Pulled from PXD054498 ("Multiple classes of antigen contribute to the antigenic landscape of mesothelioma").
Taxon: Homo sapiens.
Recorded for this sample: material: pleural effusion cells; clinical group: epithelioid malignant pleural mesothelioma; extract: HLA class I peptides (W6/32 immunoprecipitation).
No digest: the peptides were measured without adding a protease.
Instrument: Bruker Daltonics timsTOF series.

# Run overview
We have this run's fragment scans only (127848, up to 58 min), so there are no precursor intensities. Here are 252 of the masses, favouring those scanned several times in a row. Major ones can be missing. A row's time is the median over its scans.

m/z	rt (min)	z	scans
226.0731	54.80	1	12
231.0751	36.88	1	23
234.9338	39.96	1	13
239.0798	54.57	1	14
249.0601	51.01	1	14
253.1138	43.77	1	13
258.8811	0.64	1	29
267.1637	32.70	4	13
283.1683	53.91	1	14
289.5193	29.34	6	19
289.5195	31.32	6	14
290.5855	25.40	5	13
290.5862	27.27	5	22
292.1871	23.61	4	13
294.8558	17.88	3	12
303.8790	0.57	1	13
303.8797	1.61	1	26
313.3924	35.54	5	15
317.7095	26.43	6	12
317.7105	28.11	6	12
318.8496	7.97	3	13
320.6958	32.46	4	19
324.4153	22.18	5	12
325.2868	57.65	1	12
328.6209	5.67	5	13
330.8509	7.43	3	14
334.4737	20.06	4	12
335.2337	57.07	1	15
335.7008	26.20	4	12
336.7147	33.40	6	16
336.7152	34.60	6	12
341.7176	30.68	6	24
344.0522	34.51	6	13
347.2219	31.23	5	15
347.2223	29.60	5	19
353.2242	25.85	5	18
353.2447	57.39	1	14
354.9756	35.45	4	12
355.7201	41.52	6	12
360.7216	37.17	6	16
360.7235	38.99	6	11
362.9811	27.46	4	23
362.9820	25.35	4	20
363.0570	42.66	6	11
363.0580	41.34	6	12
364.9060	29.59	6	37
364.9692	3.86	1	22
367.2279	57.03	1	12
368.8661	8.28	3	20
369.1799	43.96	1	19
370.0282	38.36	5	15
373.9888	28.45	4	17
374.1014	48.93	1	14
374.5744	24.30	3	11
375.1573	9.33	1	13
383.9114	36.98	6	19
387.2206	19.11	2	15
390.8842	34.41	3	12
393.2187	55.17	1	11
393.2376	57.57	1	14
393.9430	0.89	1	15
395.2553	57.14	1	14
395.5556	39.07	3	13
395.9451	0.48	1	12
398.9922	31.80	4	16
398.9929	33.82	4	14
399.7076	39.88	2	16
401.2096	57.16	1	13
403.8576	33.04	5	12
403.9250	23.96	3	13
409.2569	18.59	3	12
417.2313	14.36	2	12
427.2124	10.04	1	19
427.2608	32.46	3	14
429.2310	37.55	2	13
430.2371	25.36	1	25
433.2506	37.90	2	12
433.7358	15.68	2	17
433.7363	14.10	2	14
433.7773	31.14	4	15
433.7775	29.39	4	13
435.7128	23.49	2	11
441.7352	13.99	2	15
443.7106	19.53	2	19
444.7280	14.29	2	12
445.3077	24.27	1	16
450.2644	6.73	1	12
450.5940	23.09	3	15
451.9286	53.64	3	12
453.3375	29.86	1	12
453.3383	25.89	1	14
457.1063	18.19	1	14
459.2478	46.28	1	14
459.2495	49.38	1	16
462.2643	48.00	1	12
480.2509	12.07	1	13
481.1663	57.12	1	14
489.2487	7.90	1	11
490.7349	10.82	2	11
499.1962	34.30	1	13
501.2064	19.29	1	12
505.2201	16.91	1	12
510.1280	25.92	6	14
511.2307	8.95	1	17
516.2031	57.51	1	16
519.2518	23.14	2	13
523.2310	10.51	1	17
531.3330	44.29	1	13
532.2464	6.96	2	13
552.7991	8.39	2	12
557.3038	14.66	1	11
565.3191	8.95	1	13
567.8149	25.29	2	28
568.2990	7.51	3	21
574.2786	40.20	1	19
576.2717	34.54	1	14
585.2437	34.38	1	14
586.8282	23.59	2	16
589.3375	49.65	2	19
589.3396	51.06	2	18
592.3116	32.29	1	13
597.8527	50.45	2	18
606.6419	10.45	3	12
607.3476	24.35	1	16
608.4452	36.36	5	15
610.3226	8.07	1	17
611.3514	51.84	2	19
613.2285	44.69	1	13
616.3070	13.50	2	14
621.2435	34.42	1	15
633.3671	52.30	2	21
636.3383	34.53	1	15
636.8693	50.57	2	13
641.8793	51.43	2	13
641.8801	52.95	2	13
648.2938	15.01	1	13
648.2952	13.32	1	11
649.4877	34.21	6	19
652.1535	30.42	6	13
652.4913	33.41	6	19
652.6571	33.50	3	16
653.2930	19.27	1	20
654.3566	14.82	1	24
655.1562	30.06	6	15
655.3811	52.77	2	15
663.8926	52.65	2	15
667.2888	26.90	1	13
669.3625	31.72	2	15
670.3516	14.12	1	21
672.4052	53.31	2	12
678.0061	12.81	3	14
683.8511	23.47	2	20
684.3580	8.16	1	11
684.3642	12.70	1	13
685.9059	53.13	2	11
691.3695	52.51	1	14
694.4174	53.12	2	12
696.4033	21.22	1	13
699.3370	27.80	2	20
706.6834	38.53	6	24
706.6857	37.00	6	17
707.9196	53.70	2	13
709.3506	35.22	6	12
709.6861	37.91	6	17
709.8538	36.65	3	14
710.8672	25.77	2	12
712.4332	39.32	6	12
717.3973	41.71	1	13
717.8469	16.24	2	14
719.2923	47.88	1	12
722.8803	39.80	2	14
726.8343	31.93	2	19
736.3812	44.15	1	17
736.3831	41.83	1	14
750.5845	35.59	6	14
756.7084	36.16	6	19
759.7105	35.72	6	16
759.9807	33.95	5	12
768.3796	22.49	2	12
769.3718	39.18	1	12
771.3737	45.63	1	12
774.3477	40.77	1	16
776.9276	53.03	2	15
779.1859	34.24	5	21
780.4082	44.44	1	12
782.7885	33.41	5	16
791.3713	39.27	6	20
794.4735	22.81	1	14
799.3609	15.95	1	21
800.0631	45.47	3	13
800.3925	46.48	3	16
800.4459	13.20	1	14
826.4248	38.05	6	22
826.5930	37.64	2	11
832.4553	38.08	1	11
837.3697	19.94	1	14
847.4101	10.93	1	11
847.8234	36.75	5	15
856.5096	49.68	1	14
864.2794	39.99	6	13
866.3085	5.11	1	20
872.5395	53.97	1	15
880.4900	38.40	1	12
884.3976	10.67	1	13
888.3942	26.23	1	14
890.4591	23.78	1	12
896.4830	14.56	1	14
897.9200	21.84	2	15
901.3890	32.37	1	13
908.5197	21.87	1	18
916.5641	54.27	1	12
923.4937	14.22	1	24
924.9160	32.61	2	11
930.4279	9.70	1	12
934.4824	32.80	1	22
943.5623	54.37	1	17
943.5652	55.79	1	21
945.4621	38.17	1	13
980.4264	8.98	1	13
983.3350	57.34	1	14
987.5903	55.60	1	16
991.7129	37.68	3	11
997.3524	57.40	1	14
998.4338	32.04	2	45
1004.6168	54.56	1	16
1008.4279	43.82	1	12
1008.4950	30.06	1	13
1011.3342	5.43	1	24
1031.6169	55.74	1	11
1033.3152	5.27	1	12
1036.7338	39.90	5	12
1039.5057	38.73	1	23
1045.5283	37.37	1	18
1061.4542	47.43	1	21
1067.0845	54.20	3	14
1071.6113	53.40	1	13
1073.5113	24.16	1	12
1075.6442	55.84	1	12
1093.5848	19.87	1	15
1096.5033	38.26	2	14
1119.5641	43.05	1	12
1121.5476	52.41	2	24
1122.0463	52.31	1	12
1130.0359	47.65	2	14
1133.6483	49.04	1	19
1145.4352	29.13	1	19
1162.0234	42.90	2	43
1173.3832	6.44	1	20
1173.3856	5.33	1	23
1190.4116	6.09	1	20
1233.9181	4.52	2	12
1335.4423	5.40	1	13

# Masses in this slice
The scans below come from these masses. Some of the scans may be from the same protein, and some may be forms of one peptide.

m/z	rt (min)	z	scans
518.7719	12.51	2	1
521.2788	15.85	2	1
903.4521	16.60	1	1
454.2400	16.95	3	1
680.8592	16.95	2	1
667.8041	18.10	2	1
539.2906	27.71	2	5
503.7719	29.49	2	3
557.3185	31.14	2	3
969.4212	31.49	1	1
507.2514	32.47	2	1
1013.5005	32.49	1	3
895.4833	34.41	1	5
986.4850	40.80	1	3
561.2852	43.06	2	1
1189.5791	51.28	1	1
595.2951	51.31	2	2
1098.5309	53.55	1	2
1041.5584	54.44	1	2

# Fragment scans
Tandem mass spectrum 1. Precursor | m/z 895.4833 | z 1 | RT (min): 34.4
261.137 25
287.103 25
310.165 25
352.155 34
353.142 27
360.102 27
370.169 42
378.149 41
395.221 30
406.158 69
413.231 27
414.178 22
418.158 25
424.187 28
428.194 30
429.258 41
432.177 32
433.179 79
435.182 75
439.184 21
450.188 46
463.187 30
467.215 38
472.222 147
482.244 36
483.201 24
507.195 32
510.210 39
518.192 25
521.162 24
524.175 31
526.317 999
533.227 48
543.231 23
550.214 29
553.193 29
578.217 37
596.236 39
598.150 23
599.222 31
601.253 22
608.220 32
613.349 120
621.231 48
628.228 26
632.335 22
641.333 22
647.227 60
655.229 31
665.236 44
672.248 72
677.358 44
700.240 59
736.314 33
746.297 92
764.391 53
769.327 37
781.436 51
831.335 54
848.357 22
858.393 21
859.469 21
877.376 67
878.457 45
Putative peptide: NPASPPLSL
Confidence: very high, 99%
From: Aminoacyl tRNA synthase complex-interacting multifunctional protein 2 (AIMP2, Q13155)
Peak assignments: b4-H2O (352.155), b4-NH3 (353.142), b4 (370.169), int SPPL (395.221), y4 (429.258), b5-NH3 (450.188), b5 (467.215), y5 (526.317), y6 (613.349), b7 (677.358), b8 (764.391), y8 (781.436), precursor-NH3 (878.457)

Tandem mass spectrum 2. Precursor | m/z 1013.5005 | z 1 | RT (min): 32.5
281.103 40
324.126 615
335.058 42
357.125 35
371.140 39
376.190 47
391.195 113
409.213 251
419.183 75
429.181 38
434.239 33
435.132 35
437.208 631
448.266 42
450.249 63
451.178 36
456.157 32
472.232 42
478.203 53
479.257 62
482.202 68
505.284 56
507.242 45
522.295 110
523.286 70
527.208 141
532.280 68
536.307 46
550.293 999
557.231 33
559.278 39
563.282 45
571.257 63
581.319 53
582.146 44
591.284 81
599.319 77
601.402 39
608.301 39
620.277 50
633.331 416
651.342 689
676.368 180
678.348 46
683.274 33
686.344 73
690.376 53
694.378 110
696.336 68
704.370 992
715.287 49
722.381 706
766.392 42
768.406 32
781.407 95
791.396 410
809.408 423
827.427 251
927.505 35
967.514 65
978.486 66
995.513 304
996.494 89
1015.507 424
Putative peptide: ADHLLTASW
Confidence: very high, 99%
From: Interferon regulatory factor 7 (IRF7, Q92985)
Peak assignments: b3 (324.126), a4 (409.213), b4 (437.208), int DHLL (479.257), a5 (522.295), b5-H2O (532.280), b5 (550.293), y5-H2O (559.278), b6-H2O (633.331), b6 (651.342), y6 (690.376), a7 (694.378), b7-H2O (704.370), b7 (722.381), a8 (781.407), b8-H2O (791.396), b8 (809.408), y7 (827.427)

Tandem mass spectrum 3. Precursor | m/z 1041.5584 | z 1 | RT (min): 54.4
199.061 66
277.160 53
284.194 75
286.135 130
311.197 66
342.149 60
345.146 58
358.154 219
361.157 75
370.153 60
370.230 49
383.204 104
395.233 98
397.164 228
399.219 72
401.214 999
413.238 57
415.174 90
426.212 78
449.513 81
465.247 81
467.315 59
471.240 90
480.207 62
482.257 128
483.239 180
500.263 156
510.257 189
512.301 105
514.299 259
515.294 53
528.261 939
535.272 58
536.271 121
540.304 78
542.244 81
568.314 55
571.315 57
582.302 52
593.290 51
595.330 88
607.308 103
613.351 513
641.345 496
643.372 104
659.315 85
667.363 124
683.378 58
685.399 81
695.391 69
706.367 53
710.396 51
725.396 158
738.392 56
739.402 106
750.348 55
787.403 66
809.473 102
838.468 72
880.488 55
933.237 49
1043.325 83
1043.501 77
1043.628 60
Putative peptide: IEDLGLPVW
Confidence: very high, 99%
From: Thioredoxin-related transmembrane protein 1 (TMX1, Q9H3N1)
Peak assignments: int LGL (284.194), int DLG (286.135), b3 (358.154), y3-H2O (383.204), int DLGL (399.219), y3 (401.214), int EDLG (415.174), b4 (471.240), a5 (500.263), b5-H2O (510.257), y4 (514.299), y4 iso1 (515.294), b5 (528.261), y5 (571.315), a6 (613.351), b6 (641.345), a7 (710.396), b7 (738.392)

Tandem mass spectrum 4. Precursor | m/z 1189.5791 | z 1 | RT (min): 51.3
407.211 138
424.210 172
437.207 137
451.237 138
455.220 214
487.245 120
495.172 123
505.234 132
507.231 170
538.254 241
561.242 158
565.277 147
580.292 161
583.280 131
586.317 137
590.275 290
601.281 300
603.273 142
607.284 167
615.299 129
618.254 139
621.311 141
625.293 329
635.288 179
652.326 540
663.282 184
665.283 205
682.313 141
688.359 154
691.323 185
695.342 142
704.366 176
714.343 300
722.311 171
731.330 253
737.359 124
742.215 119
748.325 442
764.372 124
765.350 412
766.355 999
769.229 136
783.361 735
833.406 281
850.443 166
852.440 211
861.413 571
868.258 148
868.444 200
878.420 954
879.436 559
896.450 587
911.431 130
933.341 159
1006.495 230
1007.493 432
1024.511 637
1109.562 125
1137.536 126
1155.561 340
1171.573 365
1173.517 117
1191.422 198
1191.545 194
Putative peptide: FYINSGTLQF
Confidence: very high, 99%
From: Ubinuclein-1 (UBN1, Q9NPG3)
Peak assignments: y3 (407.211), b3 (424.210), b4 (538.254), y5 (565.277), b5-H2O (607.284), b5 (625.293), y6-NH3 (635.288), y6 (652.326), b6-NH3 (665.283), b6 (682.313), b7-H2O (765.350), y7 (766.355), b7 (783.361), y8-H2O (861.413), a8 (868.444), b8-H2O (878.420), y8 (879.436), b8 (896.450), b9-H2O (1006.495), b9-NH3 (1007.493), b9 (1024.511), precursor-H2O (1171.573)

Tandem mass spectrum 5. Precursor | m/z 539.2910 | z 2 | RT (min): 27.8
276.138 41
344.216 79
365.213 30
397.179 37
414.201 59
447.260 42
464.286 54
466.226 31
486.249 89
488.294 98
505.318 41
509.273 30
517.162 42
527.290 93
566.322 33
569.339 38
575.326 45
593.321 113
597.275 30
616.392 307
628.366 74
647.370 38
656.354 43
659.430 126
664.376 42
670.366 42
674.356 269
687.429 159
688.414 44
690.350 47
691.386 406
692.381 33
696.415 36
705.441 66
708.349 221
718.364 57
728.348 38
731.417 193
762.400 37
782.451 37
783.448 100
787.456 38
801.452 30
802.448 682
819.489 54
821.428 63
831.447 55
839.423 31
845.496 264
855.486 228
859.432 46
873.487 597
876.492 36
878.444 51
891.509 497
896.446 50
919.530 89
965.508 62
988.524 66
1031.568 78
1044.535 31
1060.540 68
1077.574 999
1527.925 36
Putative peptide: ADARIFKAW
Confidence: very high, 99%
From: Interferon regulatory factor 7 (IRF7, Q92985)
Peak assignments: b4-NH3 (397.179), b4 (414.201), int ARIF (488.294), b5-H2O (509.273), b5 (527.290), b6-H2O (656.354), y5 (664.376), b6 (674.356), b7 (802.448), a8 (845.496), b8-H2O (855.486), b8 (873.487), y7 (891.509), y8-H2O (988.524), precursor (1077.574)
Further peaks fit a co-eluting peptide: EEIDEKIGF/2 at m/z 540.27, with y4 (464.286), y5 (593.321), y6 (708.349), y7 (821.428)

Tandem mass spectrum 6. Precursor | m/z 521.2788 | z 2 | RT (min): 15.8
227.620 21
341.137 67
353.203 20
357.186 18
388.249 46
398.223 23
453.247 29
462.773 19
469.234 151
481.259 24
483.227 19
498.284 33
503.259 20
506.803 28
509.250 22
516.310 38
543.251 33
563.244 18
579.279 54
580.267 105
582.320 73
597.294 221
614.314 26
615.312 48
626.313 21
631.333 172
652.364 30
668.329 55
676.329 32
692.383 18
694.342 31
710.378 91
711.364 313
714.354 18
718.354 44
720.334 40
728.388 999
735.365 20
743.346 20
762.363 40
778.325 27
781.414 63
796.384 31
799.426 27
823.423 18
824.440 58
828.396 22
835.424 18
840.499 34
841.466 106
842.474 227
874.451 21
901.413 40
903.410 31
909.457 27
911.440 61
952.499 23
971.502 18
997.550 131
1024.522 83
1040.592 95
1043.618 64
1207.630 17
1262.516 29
Putative peptide: AELPDQKQL
Confidence: very high, 99%
From: Interferon regulatory factor 7 (IRF7, Q92985)
Peak assignments: int PDQ (341.137), y3 (388.249), int PDQK (469.234), y4 (516.310), int PDQKQ (597.294), y5-NH3 (614.314), y5 (631.333), y6-H2O (710.378), y6-NH3 (711.364), y6 (728.388), y7-NH3 (824.440), y7 (841.466), y8-H2O (952.499)

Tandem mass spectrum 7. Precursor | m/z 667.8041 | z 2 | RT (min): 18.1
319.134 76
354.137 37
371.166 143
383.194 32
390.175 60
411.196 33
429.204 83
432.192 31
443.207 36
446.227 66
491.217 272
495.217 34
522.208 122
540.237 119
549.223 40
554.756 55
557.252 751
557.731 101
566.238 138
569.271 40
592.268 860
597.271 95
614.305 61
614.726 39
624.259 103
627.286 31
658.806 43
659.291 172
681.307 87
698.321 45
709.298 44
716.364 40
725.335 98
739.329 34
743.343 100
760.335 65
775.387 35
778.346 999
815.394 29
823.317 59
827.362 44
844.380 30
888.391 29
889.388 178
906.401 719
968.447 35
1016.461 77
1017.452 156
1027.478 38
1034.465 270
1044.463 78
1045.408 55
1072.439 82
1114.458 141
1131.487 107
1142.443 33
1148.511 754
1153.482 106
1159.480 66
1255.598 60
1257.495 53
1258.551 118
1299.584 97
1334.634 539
Putative peptide: SVNQQWTTAHY
Confidence: very high, 99%
From: Nucleoporin Nup43 (NUP43, Q8NFH3)
Peak assignments: y2 (319.134), int NQQ (371.166), y3 (390.175), b4-H2O (411.196), b4 (429.204), y4 (491.217), b5-NH3 (540.237), b5 (557.252), y9-NH3^2+ (566.238), y5 (592.268), precursor-H2O^2+ (658.806), precursor-NH3^2+ (659.291), b6-H2O (725.335), b6 (743.343), y6-H2O (760.335), y6 (778.346), b7-NH3 (827.362), b7 (844.380), y7-H2O (888.391), y7-NH3 (889.388), y7 (906.401), b9 (1016.461), y8-NH3 (1017.452), y8 (1034.465), y9-NH3 (1131.487), y9 (1148.511)

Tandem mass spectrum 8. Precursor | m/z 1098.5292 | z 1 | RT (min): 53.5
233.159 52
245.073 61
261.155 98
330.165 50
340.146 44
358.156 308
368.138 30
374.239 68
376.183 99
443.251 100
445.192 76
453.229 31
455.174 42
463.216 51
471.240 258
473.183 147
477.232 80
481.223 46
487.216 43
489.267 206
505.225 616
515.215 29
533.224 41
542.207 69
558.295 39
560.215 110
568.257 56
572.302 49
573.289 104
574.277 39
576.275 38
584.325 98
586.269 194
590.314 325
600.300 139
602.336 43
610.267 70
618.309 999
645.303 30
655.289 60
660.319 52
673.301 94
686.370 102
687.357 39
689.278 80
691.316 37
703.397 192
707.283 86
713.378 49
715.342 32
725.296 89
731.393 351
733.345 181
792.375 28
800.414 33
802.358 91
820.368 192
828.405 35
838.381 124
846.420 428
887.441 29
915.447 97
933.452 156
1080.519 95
Putative peptide: IFIDEIDSF
Confidence: very high, 99%
From: Outer mitochondrial transmembrane helix translocase (ATAD1, Q8NBU5)
Peak assignments: a2 (233.159), int DE (245.073), b2 (261.155), int IDE-H2O (340.146), int IDE (358.156), y3 (368.138), b3 (374.239), int FID (376.183), int EIDS (445.192), y4-H2O (463.216), int IDEI (471.240), int DEID (473.183), y4 (481.223), b4 (489.267), int FIDE (505.225), a5 (590.314), b5-H2O (600.300), y5 (610.267), b5 (618.309), a6 (703.397), y6-H2O (707.283), b6-H2O (713.378), y6 (725.296), b6 (731.393), y7-H2O (820.368), b7-H2O (828.405), y7 (838.381), b7 (846.420), b8-H2O (915.447), b8 (933.452), precursor-H2O (1080.519)

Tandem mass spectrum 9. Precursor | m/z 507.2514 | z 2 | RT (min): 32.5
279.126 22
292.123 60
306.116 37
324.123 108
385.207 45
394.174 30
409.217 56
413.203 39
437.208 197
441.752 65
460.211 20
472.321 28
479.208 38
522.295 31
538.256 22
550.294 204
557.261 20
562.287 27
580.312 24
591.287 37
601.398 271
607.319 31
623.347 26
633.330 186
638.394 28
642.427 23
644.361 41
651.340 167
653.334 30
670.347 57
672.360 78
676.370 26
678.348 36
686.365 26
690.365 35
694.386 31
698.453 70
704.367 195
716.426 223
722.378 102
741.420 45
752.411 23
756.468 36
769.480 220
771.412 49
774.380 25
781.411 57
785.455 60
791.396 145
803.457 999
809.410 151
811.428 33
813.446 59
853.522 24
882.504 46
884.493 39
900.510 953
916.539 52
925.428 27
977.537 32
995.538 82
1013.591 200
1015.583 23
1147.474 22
Same neutral mass as scan 2, in a different charge state and at about the same time. Recurring here: scan 2's b3, b4, b5, b6, b7, b8 and y6.
Putative peptide: ADHLLTASW
Confidence: very high, 99%
From: Interferon regulatory factor 7 (IRF7, Q92985)
Peak assignments: y2 (292.123), b3-H2O (306.116), b3 (324.123), a4 (409.217), b4 (437.208), a5 (522.295), b5 (550.294), a6 (623.347), b6-H2O (633.330), b6 (651.340), y6-H2O (672.360), y6 (690.365), a7 (694.386), b7-H2O (704.367), b7 (722.378), a8 (781.411), b8-H2O (791.396), b8 (809.410)
Further peaks fit a co-eluting peptide: LPSDTRLVL/2 at m/z 507.30, with b4 (413.203), y5 (601.398), b6 (670.347), y6 (716.426), y7 (803.457), b8 (882.504), y8 (900.510)

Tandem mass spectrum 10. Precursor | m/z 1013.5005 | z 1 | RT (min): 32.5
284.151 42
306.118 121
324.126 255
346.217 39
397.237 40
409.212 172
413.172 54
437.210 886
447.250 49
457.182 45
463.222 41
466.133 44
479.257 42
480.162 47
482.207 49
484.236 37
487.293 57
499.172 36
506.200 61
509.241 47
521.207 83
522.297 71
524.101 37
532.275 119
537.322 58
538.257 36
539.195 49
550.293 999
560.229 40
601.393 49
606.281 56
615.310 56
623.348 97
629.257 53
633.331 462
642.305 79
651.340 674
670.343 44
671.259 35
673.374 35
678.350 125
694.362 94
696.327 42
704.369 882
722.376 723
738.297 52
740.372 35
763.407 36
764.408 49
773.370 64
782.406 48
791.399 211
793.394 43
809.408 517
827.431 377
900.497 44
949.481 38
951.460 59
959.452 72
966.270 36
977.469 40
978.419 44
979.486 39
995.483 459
The same precursor as scan 2 and at about the same time. Recurring here: scan 2's b3, b4, b5, b6, b7, b8 and y7.
Putative peptide: ADHLLTASW
Confidence: very high, 99%
From: Interferon regulatory factor 7 (IRF7, Q92985)
Peak assignments: b3 (324.126), a4 (409.212), b4 (437.210), int DHLL (479.257), a5 (522.297), b5 (550.293), a6 (623.348), b6-H2O (633.331), b6 (651.340), b7-H2O (704.369), b7 (722.376), b8-H2O (791.399), b8 (809.408), y7 (827.431), precursor-H2O (995.483)

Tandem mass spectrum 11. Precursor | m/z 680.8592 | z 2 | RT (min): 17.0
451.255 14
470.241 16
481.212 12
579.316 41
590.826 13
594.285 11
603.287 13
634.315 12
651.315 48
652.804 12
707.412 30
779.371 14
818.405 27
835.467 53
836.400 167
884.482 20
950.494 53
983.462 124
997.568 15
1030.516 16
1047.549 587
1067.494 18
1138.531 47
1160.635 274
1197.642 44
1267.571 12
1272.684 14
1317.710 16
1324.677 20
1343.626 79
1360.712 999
Against scan 6, the neutral mass is about 319.16 Da heavier. Shifted by that mass: that scan's y3 to 707.412 (y5 here), y4 to 835.467 (y6 here), y5 to 950.494 (y7 here), y6 to 1047.549 (y8 here), y7 to 1160.635 (y9 here).
Putative peptide: AELPDQKQLRY
Confidence: very high, 99%
From: Interferon regulatory factor 7 (IRF7, Q92985)
Peak assignments: y3 (451.255), y4 (579.316), y5 (707.412), y6 (835.467), y7 (950.494), y8-NH3 (1030.516), y8 (1047.549), y9 (1160.635), precursor (1360.712)

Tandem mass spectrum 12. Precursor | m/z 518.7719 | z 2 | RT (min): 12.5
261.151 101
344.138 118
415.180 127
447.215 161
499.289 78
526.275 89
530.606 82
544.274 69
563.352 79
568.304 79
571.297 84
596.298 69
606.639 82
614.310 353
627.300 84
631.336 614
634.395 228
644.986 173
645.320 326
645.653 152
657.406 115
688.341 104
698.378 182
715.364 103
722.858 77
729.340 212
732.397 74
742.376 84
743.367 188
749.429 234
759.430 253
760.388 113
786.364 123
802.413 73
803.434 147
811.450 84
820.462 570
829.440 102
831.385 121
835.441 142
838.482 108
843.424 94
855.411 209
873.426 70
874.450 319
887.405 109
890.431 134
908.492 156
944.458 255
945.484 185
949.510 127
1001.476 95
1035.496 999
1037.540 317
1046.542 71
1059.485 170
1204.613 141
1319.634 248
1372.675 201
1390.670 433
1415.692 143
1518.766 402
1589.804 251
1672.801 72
Putative peptide: SEADARIFK
Confidence: very high, 99%
From: Interferon regulatory factor 7 (IRF7, Q92985)
Peak assignments: y4 (563.352), y5 (634.395), a7 (715.364), y6-NH3 (732.397), b7 (743.367), y6 (749.429), y7-NH3 (803.434), y7 (820.462), b8-NH3 (873.426), b8 (890.431), y8 (949.510)

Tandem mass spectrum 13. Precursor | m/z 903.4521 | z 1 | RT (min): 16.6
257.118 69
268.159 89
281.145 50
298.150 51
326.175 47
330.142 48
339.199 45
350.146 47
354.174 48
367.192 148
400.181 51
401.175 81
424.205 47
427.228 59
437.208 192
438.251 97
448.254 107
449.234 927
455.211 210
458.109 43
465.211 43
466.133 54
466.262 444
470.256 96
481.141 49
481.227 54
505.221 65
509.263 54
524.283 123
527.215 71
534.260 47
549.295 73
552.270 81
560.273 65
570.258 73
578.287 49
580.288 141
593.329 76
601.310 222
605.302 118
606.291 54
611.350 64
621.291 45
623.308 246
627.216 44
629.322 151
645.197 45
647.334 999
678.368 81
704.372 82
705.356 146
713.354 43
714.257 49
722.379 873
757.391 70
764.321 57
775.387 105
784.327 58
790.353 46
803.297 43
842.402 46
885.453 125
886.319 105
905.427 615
Putative peptide: AGQPTPAVY
Confidence: very high, 99%
From: Protein EVI2B (EVI2B, P34910)
Peak assignments: b3 (257.118), int PAV (268.159), y2 (281.145), a4 (326.175), b4 (354.174), int PTPA (367.192), a5 (427.228), b5-H2O (437.208), y4 (449.234), b5 (455.211), int PTPAV (466.262), a6 (524.283), b6-H2O (534.260), b6 (552.270), b7-H2O (605.302), b7-NH3 (606.291), b7 (623.308), y6-H2O (629.322), y6 (647.334), b8-H2O (704.372), b8-NH3 (705.356), b8 (722.379), y7-H2O (757.391), y7 (775.387), precursor-H2O (885.453)

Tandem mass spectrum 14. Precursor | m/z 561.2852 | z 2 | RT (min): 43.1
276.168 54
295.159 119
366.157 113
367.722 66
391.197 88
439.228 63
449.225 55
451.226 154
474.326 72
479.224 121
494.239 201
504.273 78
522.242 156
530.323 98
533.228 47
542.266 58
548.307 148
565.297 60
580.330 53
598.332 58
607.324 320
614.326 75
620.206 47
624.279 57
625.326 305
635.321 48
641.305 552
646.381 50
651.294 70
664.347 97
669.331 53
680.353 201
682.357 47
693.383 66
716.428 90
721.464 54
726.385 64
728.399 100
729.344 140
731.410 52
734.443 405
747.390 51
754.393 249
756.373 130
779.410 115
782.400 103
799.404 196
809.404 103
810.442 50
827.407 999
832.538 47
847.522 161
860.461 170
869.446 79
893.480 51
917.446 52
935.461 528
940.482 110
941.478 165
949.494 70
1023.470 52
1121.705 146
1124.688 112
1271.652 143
Putative peptide: SVFKYMALY
Confidence: very high, 99%
From: Polyamine-transporting ATPase 13A2 (ATP13A2, Q9NQ11)
Peak assignments: y2 (295.159), int FKY (439.228), y4-H2O (479.224), int KYMA (494.239), b5-H2O (607.324), b5 (625.326), b6 (756.373), a7 (799.404), b7-H2O (809.404), b7 (827.407), y7 (935.461), b8 (940.482)

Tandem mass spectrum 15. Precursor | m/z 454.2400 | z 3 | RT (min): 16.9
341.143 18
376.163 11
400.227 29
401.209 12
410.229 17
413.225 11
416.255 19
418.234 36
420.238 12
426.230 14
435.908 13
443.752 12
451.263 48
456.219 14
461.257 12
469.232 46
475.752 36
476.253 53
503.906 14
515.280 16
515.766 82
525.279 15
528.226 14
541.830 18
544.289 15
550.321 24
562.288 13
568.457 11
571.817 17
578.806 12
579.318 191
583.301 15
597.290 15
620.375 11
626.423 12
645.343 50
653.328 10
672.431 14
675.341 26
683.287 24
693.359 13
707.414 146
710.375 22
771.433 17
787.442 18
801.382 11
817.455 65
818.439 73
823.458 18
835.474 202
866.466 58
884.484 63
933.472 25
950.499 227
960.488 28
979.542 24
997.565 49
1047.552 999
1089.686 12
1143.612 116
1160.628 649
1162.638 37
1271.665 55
Same neutral mass as scan 11, at another charge and at about the same time. Recurring here: that scan's y3, y4, y5, y6, y7, y8 and y9.
Putative peptide: AELPDQKQLRY
Confidence: very high, 99%
From: Interferon regulatory factor 7 (IRF7, Q92985)
Peak assignments: int PDQ (341.143), y6^2+ (418.234), y3 (451.263), int PDQK (469.232), y7^2+ (475.752), y8-H2O^2+ (515.280), y8-NH3^2+ (515.766), y4-NH3 (562.288), y9-H2O^2+ (571.817), y4 (579.318), int PDQKQ (597.290), y10^2+ (645.343), y5 (707.414), int PDQKQL (710.375), y6-NH3 (818.439), y6 (835.474), y7-NH3 (933.472), y7 (950.499), y8 (1047.552), y9-NH3 (1143.612), y9 (1160.628), y10-H2O (1271.665)

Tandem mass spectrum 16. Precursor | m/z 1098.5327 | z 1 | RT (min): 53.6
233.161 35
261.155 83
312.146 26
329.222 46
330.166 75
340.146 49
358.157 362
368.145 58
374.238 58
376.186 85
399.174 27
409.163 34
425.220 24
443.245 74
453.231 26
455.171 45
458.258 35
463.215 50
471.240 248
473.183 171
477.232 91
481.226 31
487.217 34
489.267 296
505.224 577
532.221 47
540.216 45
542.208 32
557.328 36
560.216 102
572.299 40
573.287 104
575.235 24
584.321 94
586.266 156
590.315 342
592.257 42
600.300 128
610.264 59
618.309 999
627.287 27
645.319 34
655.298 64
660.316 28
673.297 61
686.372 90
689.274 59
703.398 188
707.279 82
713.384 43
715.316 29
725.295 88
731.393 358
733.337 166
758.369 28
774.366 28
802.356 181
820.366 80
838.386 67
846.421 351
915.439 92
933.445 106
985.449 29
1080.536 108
Same precursor as scan 8 and at about the same time. The peaks in common include that scan's b6, b7, b8, y3, y4, y5, y6 and y7.
Putative peptide: IFIDEIDSF
Confidence: very high, 99%
From: Outer mitochondrial transmembrane helix translocase (ATAD1, Q8NBU5)
Peak assignments: a2 (233.161), b2 (261.155), int IDE-H2O (340.146), int IDE (358.157), y3 (368.145), b3 (374.238), int FID (376.186), y4-H2O (463.215), int IDEI (471.240), int DEID (473.183), y4 (481.226), b4 (489.267), int FIDE (505.224), a5 (590.315), y5-H2O (592.257), b5-H2O (600.300), y5 (610.264), b5 (618.309), a6 (703.398), y6-H2O (707.279), b6-H2O (713.384), y6 (725.295), b6 (731.393), y7-H2O (820.366), y7 (838.386), b7 (846.421), b8-H2O (915.439), b8 (933.445), y8 (985.449), precursor-H2O (1080.536)

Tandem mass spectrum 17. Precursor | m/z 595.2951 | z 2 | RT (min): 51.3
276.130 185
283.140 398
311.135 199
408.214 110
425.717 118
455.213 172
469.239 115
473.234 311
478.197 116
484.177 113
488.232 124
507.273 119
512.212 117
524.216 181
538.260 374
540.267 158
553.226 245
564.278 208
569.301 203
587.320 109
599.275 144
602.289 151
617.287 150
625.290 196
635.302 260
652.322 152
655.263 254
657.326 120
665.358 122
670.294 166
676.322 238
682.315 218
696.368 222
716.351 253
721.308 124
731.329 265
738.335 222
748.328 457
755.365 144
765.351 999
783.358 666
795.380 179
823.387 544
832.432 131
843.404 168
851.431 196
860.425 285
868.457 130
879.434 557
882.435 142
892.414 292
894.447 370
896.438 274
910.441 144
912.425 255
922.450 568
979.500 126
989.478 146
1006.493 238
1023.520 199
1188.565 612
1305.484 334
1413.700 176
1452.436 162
The same neutral mass as scan 4, in a different charge state and at about the same time. The peaks in common include that scan's b4, b5, b6, b7, b8 and y6.
Putative peptide: FYINSGTLQF
Confidence: very high, 99%
From: Ubinuclein-1 (UBN1, Q9NPG3)
Peak assignments: y2-H2O (276.130), a2 (283.140), b2 (311.135), b4 (538.260), b5 (625.290), y6-NH3 (635.302), y6 (652.322), b6 (682.315), a7 (755.365), b7-H2O (765.351), b7 (783.358), a8 (868.457), b8 (896.438), b9-H2O (1006.493)

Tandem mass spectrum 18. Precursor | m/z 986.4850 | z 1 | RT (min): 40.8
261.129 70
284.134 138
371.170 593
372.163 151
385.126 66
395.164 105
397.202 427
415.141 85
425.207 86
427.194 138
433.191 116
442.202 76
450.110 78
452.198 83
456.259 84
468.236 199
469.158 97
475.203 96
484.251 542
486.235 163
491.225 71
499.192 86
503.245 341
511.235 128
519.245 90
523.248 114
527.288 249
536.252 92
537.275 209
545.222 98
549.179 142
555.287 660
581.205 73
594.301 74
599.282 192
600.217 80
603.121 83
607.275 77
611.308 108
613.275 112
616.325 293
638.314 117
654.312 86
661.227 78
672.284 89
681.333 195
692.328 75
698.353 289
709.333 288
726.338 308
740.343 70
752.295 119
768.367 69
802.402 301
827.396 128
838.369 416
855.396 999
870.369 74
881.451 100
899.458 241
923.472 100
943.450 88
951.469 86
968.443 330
Putative peptide: SPWLAGNEL
Confidence: very high, 99%
From: Aminoacyl tRNA synthase complex-interacting multifunctional protein 2 (AIMP2, Q13155)
Peak assignments: int PW (284.134), b3 (371.170), a4 (456.259), b4 (484.251), y5 (503.245), a5 (527.288), b5-H2O (537.275), b5 (555.287), b6-H2O (594.301), y6 (616.325), a7 (698.353), b7-NH3 (709.333), b7 (726.338), y7 (802.402), a8 (827.396), b8-NH3 (838.369), b8 (855.396), y8-H2O (881.451), y8 (899.458)

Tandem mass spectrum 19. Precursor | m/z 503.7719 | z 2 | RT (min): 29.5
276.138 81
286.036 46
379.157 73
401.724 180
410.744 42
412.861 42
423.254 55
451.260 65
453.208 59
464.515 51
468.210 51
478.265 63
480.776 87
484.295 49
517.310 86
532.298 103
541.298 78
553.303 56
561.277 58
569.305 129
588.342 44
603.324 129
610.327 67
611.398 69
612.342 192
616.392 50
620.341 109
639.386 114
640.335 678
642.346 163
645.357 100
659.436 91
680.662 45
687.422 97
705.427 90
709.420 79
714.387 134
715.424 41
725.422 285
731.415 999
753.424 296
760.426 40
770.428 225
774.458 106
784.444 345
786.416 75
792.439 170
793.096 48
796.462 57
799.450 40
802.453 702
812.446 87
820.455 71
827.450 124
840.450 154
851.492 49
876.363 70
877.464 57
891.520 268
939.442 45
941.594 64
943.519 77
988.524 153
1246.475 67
Compared with scan 5, this peptide measures about 71.04 Da lighter. The peaks in common include that scan's y7. Moved by the same mass: that scan's b6 to 603.324 (b5 here), b7 to 731.415 (b6 here), b8 to 802.453 (b7 here).
Putative peptide: DARIFKAW
Confidence: high, 85%
From: Interferon regulatory factor 7 (IRF7, Q92985)
Peak assignments: y2 (276.138), b7^2+ (401.724), y6^2+ (410.744), b5 (603.324), b6-NH3 (714.387), b6 (731.415), a7 (774.458), b7-H2O (784.444), b7 (802.453), y7 (891.520)

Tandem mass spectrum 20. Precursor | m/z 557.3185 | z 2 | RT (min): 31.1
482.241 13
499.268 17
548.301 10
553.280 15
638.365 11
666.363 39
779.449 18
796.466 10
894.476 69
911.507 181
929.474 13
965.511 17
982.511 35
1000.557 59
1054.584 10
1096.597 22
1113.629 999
Putative peptide: RARDAILDAL
Confidence: high, 90%
From: Apoptosis-associated speck-like protein containing a CARD (PYCARD, Q9ULZ3)
Peak assignments: b4-NH3 (482.241), b4 (499.268), precursor-H2O^2+ (548.301), b5-NH3 (553.280), b6-NH3 (666.363), b7-NH3 (779.449), b7 (796.466), b8-NH3 (894.476), b8 (911.507), b9-NH3 (965.511), b9 (982.511), precursor (1113.629)

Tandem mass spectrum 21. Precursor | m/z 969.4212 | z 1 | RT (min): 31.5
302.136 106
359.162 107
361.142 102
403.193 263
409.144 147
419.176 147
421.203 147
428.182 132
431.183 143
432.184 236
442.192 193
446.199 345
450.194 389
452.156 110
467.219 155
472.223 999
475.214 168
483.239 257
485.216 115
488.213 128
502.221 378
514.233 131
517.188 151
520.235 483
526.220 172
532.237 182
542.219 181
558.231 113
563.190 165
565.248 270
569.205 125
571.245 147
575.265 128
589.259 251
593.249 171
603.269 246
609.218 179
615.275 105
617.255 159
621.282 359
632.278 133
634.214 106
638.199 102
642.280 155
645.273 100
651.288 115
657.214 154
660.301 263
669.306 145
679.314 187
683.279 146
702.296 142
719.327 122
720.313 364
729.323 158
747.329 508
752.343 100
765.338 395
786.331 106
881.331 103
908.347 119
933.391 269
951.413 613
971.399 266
Putative peptide: AETFATGSW
Confidence: very high, 99%
From: Nucleoporin Nup43 (NUP43, Q8NFH3)
Peak assignments: int TFAT (421.203), y4-H2O (432.184), y4 (450.194), b5-H2O (502.221), b5 (520.235), b6-H2O (603.269), b6 (621.282), b8-H2O (747.329), b8 (765.338), precursor-H2O (951.413)

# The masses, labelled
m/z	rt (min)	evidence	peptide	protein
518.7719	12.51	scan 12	SEADARIFK	IRF7
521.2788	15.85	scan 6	AELPDQKQL	IRF7
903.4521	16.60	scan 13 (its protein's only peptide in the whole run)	AGQPTPAVY	EVI2B (rests on one peptide)
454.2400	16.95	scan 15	AELPDQKQLRY	IRF7
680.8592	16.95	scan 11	AELPDQKQLRY	IRF7
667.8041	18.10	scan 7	SVNQQWTTAHY	NUP43
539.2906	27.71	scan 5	ADARIFKAW	IRF7
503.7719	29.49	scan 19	DARIFKAW	IRF7
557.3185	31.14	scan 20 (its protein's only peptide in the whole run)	RARDAILDAL	PYCARD (rests on one peptide)
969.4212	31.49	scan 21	AETFATGSW	NUP43
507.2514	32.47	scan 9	ADHLLTASW	IRF7
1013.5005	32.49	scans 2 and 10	ADHLLTASW	IRF7
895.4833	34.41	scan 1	NPASPPLSL	AIMP2
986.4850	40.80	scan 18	SPWLAGNEL	AIMP2
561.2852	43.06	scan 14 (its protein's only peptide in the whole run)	SVFKYMALY	ATP13A2 (rests on one peptide)
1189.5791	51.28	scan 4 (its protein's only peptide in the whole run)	FYINSGTLQF	UBN1 (rests on one peptide)
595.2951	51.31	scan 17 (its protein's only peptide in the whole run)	FYINSGTLQF	UBN1 (rests on one peptide)
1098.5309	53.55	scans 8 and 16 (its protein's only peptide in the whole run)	IFIDEIDSF	ATAD1 (rests on one peptide)
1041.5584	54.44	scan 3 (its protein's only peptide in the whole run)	IEDLGLPVW	TMX1 (rests on one peptide)

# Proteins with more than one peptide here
- Scans 1 and 18: 2 peptides of Aminoacyl tRNA synthase complex-interacting multifunctional protein 2 (AIMP2, Q13155). These scans cover residues 127-135 and 266-274 of its 320 residues.
- Scans 2, 5, 6, 9, 10, 11, 12, 15 and 19: 6 peptides of Interferon regulatory factor 7 (IRF7, Q92985). These scans cover residues 53-63, 193-201 and 335-345 of its 503 residues.
- Scans 7 and 21: 2 peptides of Nucleoporin Nup43 (NUP43, Q8NFH3). These scans cover residues 29-37 and 110-120 of its 380 residues.